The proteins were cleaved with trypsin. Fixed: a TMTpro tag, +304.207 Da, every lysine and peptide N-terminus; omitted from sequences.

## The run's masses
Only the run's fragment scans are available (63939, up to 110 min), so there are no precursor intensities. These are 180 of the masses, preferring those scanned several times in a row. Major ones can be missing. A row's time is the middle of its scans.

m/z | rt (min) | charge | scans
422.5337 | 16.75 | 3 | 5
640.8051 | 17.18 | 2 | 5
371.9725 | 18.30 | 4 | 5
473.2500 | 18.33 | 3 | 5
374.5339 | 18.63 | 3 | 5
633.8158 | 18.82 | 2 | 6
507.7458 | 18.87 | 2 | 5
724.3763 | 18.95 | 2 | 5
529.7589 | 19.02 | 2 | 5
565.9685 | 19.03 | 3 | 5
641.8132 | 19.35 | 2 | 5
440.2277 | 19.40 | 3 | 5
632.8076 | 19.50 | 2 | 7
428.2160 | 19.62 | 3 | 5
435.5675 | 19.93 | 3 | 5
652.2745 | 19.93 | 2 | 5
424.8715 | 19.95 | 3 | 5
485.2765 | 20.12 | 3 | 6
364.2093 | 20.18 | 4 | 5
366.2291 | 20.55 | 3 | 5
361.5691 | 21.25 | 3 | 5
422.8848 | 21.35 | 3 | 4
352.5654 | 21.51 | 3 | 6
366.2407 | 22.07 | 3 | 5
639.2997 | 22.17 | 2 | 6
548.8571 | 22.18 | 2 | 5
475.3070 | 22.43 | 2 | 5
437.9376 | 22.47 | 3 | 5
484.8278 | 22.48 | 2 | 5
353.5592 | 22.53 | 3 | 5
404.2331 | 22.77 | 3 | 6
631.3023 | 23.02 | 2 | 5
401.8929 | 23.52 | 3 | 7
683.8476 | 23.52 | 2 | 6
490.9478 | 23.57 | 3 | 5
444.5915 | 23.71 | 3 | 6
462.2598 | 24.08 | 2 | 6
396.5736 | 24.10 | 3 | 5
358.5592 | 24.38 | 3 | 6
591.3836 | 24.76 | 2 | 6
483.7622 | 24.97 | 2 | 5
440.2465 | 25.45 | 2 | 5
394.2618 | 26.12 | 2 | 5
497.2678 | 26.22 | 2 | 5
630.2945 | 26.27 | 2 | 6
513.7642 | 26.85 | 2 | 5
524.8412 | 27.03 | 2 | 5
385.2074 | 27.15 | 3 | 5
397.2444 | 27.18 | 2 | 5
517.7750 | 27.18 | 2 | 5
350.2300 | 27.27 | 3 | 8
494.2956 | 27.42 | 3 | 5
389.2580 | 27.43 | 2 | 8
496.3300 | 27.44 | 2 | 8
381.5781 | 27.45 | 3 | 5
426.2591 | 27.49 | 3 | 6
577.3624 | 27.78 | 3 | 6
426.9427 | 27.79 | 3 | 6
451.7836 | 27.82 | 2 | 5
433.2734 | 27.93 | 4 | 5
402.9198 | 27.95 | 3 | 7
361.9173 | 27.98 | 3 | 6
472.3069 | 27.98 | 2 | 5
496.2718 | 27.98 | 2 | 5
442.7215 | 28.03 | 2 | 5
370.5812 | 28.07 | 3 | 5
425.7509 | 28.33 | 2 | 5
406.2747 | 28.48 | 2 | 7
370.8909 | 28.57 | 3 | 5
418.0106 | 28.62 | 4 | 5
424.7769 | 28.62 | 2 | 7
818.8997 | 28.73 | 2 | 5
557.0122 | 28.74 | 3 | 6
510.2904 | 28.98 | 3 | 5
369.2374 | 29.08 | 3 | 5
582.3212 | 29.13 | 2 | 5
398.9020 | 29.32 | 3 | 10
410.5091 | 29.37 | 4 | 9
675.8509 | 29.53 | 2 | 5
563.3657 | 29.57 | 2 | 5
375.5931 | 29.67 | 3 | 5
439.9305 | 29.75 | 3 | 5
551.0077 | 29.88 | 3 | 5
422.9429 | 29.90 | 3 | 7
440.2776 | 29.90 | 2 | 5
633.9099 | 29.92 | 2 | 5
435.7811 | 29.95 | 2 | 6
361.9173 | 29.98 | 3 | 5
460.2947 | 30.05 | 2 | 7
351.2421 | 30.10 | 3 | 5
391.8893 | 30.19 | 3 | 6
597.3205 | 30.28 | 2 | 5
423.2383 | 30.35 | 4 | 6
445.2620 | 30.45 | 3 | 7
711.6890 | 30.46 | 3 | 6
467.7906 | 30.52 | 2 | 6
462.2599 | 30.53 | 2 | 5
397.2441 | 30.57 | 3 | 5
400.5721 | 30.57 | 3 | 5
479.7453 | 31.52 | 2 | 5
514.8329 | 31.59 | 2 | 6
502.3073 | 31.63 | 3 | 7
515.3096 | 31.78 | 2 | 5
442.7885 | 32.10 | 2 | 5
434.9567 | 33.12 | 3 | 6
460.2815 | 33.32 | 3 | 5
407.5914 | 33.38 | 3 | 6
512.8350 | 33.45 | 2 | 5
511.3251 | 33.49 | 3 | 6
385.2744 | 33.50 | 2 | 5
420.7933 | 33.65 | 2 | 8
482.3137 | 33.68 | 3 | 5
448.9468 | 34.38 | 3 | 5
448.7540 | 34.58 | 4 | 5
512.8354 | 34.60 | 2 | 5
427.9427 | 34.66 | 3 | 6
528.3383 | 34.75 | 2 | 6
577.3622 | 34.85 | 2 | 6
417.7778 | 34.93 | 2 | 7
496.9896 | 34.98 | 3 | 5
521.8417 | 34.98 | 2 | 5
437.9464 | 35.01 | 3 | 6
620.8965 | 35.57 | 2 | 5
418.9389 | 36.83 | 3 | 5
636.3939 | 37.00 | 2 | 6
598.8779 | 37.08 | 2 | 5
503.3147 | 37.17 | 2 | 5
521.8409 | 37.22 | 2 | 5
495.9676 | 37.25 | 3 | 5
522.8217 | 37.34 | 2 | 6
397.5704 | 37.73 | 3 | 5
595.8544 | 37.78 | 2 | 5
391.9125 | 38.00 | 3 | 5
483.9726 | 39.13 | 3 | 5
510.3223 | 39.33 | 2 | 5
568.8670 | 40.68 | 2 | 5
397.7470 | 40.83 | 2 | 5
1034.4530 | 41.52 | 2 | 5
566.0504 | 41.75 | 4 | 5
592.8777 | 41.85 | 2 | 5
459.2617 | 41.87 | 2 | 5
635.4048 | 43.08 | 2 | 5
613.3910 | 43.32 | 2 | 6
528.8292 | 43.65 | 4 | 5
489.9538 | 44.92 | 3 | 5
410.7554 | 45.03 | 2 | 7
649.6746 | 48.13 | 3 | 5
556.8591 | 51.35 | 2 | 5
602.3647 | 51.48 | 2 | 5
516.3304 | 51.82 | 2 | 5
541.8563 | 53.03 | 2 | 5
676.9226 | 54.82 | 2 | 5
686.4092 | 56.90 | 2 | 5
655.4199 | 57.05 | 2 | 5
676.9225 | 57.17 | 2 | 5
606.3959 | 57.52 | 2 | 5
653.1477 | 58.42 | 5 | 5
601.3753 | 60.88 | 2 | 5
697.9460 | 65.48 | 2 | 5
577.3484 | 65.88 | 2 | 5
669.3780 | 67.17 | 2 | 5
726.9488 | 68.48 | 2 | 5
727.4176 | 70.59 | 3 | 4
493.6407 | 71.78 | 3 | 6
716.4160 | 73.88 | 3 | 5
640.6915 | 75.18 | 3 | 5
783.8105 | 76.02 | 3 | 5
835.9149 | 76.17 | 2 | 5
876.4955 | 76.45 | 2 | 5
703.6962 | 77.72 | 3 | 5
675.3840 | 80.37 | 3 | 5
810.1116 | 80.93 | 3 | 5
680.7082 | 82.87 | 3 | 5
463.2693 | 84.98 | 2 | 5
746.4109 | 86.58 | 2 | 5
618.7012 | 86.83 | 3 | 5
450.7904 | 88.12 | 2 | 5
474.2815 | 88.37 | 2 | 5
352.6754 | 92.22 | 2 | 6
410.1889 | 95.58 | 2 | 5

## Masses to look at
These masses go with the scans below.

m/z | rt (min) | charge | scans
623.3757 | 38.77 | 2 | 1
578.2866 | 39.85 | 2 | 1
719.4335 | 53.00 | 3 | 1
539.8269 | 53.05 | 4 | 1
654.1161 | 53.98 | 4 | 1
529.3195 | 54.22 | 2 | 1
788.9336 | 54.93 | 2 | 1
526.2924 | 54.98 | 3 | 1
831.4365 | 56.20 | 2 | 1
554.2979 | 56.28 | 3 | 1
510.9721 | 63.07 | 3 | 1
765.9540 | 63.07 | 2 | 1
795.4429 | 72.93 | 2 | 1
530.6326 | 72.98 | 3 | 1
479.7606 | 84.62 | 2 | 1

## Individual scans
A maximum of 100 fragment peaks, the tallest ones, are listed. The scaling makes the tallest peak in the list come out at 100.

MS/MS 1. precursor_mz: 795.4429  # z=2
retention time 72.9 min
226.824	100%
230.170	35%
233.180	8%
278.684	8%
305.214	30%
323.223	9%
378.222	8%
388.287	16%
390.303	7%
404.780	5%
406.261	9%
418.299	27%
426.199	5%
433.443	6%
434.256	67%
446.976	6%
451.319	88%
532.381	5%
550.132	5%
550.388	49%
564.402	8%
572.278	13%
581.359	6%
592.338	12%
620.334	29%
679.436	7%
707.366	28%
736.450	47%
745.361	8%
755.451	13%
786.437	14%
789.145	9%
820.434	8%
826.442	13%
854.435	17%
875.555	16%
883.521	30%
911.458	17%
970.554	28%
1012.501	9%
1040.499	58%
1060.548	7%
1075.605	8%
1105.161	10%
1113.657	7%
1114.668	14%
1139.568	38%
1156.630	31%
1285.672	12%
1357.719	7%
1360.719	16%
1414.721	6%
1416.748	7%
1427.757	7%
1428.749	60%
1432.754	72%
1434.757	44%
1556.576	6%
Best candidate: EWSFGEVK
Confidence in the match: 0.99
Assignments: 451.319 [y1], 550.388 [y2], 679.436 [y3], 736.450 [y4], 883.521 [y5], 970.554 [y6], 1156.630 [y7], 434.256 [b1], 620.334 [b2], 707.366 [b3], 854.435 [b4], 911.458 [b5], 1040.499 [b6], 1139.568 [b7], 532.381 [y2-H2O], 406.261 [a1], 592.338 [a2], 826.442 [a4], 1012.501 [a6], 786.437 [precursor-H2O++], 305.214 [tag ion]

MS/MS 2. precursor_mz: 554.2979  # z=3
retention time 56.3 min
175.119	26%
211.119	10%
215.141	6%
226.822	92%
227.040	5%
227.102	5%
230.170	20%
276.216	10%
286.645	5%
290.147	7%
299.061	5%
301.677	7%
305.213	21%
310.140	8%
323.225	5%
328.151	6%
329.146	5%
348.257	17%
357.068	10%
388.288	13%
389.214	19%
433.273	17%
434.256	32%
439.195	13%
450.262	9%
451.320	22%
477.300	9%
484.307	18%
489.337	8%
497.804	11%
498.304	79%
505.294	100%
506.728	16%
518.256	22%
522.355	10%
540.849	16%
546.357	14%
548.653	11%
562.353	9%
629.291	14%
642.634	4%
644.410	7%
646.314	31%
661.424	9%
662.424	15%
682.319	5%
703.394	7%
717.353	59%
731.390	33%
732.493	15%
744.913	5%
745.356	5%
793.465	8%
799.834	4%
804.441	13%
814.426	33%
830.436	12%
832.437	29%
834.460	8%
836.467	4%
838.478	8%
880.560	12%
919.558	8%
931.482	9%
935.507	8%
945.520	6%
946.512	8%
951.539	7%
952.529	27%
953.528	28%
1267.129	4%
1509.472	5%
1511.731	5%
Best candidate: EAPQTLAQEVDR
Confidence in the match: 0.99
Assignments: 175.119 [y1], 290.147 [y2], 389.214 [y3], 518.256 [y4], 646.314 [y5], 717.353 [y6], 830.436 [y7], 931.482 [y8], 434.256 [b1], 505.294 [b2], 629.291 [y5-NH3], 814.426 [b5-NH3], 477.300 [a2], 329.146 [internal AQE], 305.213 [tag ion]

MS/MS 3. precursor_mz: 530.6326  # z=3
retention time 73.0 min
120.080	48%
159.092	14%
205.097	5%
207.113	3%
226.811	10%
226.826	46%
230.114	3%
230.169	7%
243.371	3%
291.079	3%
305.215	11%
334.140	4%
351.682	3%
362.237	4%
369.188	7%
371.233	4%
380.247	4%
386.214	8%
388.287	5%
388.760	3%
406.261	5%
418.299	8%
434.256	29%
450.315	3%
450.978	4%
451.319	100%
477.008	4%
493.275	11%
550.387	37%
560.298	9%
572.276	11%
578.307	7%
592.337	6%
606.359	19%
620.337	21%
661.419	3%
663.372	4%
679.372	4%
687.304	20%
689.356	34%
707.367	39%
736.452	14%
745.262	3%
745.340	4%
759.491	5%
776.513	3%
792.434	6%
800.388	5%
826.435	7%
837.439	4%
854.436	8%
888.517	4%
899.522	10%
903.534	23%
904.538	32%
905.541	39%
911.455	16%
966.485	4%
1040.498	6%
Same neutral mass as scan 1, at another charge and at about the same time. The peaks in common include scan 1's b2, b3, b4, b5, b6, y1, y2 and y4.
Best candidate: EWSFGEVK
Confidence in the match: 0.99
Assignments: 451.319 [y1], 550.387 [y2], 736.452 [y4], 434.256 [b1], 620.337 [b2], 707.367 [b3], 854.436 [b4], 911.455 [b5], 1040.498 [b6], 661.419 [y3-H2O], 689.356 [b3-H2O], 406.261 [a1], 592.337 [a2], 679.372 [a3], 826.435 [a4], 205.097 [internal FG], 334.140 [internal FGE], 120.080 [immonium F], 159.092 [immonium W], 305.215 [tag ion]
Further peaks fit a co-eluting peptide: GMLWIDGEPNR, 3+, precursor 531.28. Ions: 386.214 [y3], 493.275 [b2], 572.276 [y5], 606.359 [b3], 687.304 [y6], 792.434 [b4], 800.388 [y7]

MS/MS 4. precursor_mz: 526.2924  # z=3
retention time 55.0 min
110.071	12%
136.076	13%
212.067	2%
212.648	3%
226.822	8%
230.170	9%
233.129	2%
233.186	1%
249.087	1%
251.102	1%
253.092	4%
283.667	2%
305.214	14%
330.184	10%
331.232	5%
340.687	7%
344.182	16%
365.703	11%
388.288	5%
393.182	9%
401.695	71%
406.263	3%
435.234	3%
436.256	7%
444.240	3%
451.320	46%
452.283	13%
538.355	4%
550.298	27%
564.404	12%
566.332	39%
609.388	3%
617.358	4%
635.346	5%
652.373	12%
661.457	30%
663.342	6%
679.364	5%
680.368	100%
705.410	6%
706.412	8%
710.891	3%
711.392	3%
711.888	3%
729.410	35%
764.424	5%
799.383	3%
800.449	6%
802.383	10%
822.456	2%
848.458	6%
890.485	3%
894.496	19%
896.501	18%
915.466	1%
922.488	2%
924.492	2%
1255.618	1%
Best candidate: FNNPAYDK
Confidence in the match: 0.99
Assignments: 451.320 [y1], 729.410 [y3], 800.449 [y4], 452.283 [b1], 680.368 [b3], 848.458 [b5], 663.342 [b3-NH3], 652.373 [a3], 136.076 [immonium Y], 305.214 [tag ion]

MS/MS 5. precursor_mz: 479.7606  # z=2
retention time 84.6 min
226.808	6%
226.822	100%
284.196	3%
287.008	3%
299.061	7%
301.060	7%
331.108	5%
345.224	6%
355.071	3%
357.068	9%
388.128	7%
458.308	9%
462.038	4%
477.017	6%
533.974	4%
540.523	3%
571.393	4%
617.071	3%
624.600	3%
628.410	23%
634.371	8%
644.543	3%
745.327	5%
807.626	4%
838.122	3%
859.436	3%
Best candidate: none found

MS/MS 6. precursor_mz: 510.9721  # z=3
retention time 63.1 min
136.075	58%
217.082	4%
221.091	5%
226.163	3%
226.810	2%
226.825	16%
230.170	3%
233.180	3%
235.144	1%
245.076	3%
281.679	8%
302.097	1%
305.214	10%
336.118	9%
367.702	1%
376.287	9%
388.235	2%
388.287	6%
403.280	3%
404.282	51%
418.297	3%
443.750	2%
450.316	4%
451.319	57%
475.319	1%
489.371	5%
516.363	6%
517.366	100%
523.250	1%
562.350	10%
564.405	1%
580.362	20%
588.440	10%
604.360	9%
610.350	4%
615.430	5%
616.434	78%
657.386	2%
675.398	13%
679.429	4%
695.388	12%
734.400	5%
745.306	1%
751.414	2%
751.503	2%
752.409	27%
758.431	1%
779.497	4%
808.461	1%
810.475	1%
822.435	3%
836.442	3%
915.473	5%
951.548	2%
Best candidate: VLVYGDEK
Confidence in the match: 0.99
Assignments: 451.319 [y1], 226.163 [y1++], 580.362 [y2], 695.388 [y3], 752.409 [y4], 915.473 [y5], 404.282 [b1], 517.366 [b2], 616.434 [b3], 779.497 [b4], 951.548 [b6], 562.350 [y2-H2O], 281.679 [y2-H2O++], 734.400 [y4-H2O], 367.702 [y4-H2O++], 376.287 [a1], 489.371 [a2], 588.440 [a3], 751.503 [a4], 217.082 [internal DE-CO], 221.091 [internal YG], 245.076 [internal DE], 302.097 [internal GDE], 336.118 [internal YGD], 136.075 [immonium Y], 305.214 [tag ion]

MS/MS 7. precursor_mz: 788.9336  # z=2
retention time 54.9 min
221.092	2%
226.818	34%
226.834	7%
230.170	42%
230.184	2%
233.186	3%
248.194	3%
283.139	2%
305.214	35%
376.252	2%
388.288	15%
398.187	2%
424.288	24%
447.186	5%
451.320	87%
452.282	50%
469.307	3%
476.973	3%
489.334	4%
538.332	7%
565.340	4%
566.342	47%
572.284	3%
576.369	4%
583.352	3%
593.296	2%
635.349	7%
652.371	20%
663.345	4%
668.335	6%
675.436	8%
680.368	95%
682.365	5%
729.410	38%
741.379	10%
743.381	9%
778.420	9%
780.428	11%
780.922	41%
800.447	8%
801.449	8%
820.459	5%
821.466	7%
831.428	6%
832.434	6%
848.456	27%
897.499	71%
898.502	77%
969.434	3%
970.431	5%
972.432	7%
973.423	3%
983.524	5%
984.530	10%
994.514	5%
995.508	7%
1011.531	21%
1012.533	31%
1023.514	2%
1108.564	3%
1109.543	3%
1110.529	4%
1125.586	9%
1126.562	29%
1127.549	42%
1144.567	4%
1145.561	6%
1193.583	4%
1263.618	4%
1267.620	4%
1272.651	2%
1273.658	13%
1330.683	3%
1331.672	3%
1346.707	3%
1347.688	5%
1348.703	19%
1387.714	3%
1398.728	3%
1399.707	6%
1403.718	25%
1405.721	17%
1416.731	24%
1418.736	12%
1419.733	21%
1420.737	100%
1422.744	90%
Same neutral mass as scan 4, in a different charge state and at about the same time. Recurring here: scan 4's b1, b3, b5, y1, y3 and y4.
Best candidate: FNNPAYDK
Confidence in the match: 0.99
Assignments: 451.320 [y1], 566.342 [y2], 729.410 [y3], 800.447 [y4], 897.499 [y5], 1125.586 [y7], 452.282 [b1], 680.368 [b3], 848.456 [b5], 1108.564 [y7-NH3], 663.345 [b3-NH3], 831.428 [b5-NH3], 424.288 [a1], 538.332 [a2], 652.371 [a3], 820.459 [a5], 780.428 [precursor-NH3++], 283.139 [internal NPA], 447.186 [internal PAYD], 305.214 [tag ion], 801.449 [y4 isotope], 898.502 [y5 isotope]

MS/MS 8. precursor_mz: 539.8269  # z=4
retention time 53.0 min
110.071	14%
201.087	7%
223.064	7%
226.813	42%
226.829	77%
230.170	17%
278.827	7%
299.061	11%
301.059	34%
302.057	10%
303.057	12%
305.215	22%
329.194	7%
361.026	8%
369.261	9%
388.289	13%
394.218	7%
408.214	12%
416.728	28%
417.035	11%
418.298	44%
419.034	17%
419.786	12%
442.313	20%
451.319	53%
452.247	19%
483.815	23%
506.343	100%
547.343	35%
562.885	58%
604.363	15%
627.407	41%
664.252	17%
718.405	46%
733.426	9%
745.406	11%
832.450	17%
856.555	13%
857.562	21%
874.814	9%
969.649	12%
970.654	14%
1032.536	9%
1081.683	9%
Best candidate: LEGNNAELGAKK
Confidence in the match: 0.99
Assignments: 451.319 [y1], 442.313 [y2++], 506.343 [y4++], 562.885 [y5++], 627.407 [y6++], 418.298 [b1], 547.343 [b2], 604.363 [b3], 718.405 [b4], 832.450 [b5], 1032.536 [b7], 201.087 [internal AE], 305.215 [tag ion]

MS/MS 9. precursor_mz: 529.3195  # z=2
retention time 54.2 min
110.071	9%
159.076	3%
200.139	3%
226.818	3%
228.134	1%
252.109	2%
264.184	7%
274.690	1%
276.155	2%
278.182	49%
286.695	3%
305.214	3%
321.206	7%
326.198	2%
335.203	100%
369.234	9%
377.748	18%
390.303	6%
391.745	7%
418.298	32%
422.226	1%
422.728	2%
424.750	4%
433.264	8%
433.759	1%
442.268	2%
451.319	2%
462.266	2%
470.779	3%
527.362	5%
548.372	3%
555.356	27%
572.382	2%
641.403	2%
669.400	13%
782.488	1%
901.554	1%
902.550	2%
Best candidate: IHNITGV
Confidence in the match: 0.98
Assignments: 276.155 [y3], 418.298 [b1], 555.356 [b2], 669.400 [b3], 782.488 [b4], 391.745 [b4++], 442.268 [b5++], 470.779 [b6++], 433.264 [b5-H2O++], 433.759 [b5-NH3++], 462.266 [b6-NH3++], 390.303 [a1], 527.362 [a2], 641.403 [a3], 110.071 [immonium H], 305.214 [tag ion]

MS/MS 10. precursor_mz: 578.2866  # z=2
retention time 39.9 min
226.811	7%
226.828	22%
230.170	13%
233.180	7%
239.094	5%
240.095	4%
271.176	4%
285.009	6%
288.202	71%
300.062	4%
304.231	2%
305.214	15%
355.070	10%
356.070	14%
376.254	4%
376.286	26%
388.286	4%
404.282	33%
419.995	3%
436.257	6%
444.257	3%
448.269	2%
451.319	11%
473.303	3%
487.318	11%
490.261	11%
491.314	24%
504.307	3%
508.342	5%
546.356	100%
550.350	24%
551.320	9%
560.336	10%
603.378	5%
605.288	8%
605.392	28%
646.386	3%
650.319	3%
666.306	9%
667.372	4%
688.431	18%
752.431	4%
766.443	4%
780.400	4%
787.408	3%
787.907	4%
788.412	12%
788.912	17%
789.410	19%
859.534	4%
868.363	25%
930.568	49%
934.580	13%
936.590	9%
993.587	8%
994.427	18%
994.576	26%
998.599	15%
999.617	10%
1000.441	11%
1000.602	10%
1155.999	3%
Best candidate: MDDSDIR
Confidence in the match: 0.50
Assignments: 288.202 [y2], 490.261 [y4], 605.288 [y5], 436.257 [b1], 666.306 [b3], 868.363 [b5], 271.176 [y2-NH3], 305.214 [tag ion]

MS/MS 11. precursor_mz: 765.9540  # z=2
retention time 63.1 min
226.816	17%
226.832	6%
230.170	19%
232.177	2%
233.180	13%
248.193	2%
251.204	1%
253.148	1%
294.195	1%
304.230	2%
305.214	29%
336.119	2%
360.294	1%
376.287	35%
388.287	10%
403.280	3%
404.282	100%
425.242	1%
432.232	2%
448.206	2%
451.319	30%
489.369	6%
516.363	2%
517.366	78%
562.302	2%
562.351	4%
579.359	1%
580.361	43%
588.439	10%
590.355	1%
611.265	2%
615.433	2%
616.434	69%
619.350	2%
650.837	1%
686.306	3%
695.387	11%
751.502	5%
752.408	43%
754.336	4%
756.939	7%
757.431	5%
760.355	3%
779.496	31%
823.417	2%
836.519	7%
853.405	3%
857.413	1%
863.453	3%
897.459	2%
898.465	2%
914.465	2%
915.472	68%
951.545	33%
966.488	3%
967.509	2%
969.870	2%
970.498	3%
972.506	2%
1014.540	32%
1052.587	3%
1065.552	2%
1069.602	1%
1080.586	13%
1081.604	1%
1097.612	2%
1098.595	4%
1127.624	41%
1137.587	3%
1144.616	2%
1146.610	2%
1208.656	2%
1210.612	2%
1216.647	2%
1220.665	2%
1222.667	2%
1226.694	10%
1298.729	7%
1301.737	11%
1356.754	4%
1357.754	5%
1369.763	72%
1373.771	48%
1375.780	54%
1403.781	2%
Same neutral mass as scan 6, in a different charge state and at about the same time. Recurring here: that scan's b3, b4, b6, y1, y2, y3, y4 and y5.
Best candidate: VLVYGDEK
Confidence in the match: 0.99
Assignments: 451.319 [y1], 580.361 [y2], 695.387 [y3], 752.408 [y4], 915.472 [y5], 1014.540 [y6], 1127.624 [y7], 404.282 [b1], 517.366 [b2], 616.434 [b3], 779.496 [b4], 836.519 [b5], 951.545 [b6], 1080.586 [b7], 562.351 [y2-H2O], 897.459 [y5-H2O], 376.287 [a1], 489.369 [a2], 588.439 [a3], 751.502 [a4], 1052.587 [a7], 336.119 [internal YGD], 305.214 [tag ion]

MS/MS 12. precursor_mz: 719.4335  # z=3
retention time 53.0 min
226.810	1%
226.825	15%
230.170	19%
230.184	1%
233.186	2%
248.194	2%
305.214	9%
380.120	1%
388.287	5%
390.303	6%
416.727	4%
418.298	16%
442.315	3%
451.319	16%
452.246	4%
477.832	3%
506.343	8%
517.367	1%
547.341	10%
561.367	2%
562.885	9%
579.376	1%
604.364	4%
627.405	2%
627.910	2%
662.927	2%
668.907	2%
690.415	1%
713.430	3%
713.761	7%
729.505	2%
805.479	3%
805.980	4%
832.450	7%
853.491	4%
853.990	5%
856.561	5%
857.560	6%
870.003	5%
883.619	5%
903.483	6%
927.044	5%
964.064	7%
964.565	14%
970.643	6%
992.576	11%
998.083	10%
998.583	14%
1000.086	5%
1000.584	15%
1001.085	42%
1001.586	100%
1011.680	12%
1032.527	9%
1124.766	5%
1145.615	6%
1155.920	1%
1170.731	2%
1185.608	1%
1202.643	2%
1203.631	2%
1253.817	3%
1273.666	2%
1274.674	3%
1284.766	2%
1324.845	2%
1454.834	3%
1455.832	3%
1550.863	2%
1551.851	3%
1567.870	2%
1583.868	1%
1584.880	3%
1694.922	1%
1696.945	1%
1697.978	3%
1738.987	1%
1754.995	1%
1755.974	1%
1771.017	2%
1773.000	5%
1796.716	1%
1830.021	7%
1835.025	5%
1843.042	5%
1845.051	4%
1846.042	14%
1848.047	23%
Same neutral mass as scan 8, in a different charge state and at about the same time. Shared peaks include scan 8's b3, b5, b7, y1, y2++, y4++, y5++ and y6++.
Best candidate: LEGNNAELGAKK
Confidence in the match: 0.99
Assignments: 451.319 [y1], 883.619 [y2], 442.315 [y2++], 477.832 [y3++], 1011.680 [y4], 506.343 [y4++], 1124.766 [y5], 562.885 [y5++], 1253.817 [y6], 627.405 [y6++], 1324.845 [y7], 662.927 [y7++], 805.479 [y10++], 1738.987 [y11], 870.003 [y11++], 418.298 [b1], 547.341 [b2], 604.364 [b3], 832.450 [b5], 903.483 [b6], 1032.527 [b7], 1145.615 [b8], 1202.643 [b9], 1273.666 [b10], 853.491 [b11++], 1185.608 [b9-NH3], 390.303 [a1], 713.430 [precursor-H2O+++], 713.761 [precursor-NH3+++], 561.367 [internal GAK], 305.214 [tag ion], 627.910 [y6++ isotope], 805.980 [y10++ isotope], 853.990 [b11++ isotope], 1274.674 [b10 isotope]

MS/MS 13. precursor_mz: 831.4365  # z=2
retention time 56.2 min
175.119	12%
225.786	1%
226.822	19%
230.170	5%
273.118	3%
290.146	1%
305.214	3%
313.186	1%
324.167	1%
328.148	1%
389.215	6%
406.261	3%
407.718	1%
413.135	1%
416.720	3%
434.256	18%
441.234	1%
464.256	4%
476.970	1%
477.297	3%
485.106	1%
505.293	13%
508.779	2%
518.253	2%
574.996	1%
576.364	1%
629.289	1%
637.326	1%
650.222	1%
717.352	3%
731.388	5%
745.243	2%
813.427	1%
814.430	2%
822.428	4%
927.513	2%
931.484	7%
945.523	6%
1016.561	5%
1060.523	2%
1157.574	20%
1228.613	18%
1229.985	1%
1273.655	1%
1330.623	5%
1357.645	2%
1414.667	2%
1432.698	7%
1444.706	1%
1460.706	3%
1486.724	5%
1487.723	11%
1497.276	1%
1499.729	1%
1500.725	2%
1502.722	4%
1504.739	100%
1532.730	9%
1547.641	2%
Relative to scan 2, the neutral mass is about 0.99 Da heavier. The peaks in common include scan 2's b1, b2, y1, y2, y3, y4, y6 and y8.
Best candidate: EAPQ[+0.9840]TLAQEVDR
Confidence in the match: 0.99
Assignments: 175.119 [y1], 290.146 [y2], 389.215 [y3], 518.253 [y4], 717.352 [y6], 931.484 [y8], 1060.523 [y9], 1157.574 [y10], 1228.613 [y11], 434.256 [b1], 505.293 [b2], 731.388 [b4], 945.523 [b6], 1016.561 [b7], 1273.655 [b9], 273.118 [y2-NH3], 629.289 [y5-NH3], 814.430 [b5-H2O], 927.513 [b6-H2O], 406.261 [a1], 477.297 [a2], 822.428 [precursor-H2O++], 313.186 [internal LAQ], 328.148 [internal PQ[+0.9840]T], 441.234 [internal PQ[+0.9840]TL], 305.214 [tag ion]

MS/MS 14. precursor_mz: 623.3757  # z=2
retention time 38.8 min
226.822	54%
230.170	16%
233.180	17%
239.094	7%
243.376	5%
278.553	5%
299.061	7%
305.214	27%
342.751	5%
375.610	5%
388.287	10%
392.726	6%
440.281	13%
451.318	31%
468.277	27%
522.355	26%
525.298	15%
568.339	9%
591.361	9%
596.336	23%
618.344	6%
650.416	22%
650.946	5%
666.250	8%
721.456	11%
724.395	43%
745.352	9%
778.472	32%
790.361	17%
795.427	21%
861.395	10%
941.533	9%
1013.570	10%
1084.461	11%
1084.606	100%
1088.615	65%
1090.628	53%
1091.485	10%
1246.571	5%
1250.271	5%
Best candidate: unassigned

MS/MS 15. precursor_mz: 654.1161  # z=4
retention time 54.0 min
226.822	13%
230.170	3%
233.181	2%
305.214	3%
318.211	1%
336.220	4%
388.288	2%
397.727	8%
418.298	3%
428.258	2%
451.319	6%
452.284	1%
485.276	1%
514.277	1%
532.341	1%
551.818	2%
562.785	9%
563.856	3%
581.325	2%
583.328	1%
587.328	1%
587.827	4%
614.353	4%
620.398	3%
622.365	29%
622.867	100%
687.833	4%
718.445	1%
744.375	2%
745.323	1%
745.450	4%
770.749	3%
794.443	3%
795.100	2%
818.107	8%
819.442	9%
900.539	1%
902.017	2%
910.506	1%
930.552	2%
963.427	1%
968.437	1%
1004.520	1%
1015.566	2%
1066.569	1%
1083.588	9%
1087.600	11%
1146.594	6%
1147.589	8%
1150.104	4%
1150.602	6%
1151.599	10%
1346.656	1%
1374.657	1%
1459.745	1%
Best candidate: FRADNTDSYINEKK
Confidence in the match: 0.90
Assignments: 451.319 [y1], 563.856 [y4++], 620.398 [y5++], 745.450 [y7++], 910.506 [y10++], 452.284 [b1], 794.443 [b4], 397.727 [b4++], 562.785 [b7++], 1374.657 [b9], 687.833 [b9++], 744.375 [b10++], 1346.656 [a9], 305.214 [tag ion]

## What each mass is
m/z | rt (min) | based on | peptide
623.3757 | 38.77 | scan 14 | unknown
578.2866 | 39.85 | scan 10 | MDDSDIR (only a guess)
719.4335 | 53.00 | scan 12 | LEGNNAELGAKK
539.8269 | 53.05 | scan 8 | LEGNNAELGAKK
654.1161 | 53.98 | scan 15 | FRADNTDSYINEKK
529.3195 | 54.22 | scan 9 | IHNITGV
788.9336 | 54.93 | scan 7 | FNNPAYDK
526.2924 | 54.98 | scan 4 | FNNPAYDK
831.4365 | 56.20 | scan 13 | EAPQ[+0.9840]TLAQEVDR
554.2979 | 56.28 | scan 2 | EAPQTLAQEVDR
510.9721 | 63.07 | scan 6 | VLVYGDEK
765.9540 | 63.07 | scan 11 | VLVYGDEK
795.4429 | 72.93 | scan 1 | EWSFGEVK
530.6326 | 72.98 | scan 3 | EWSFGEVK
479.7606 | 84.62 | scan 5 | unknown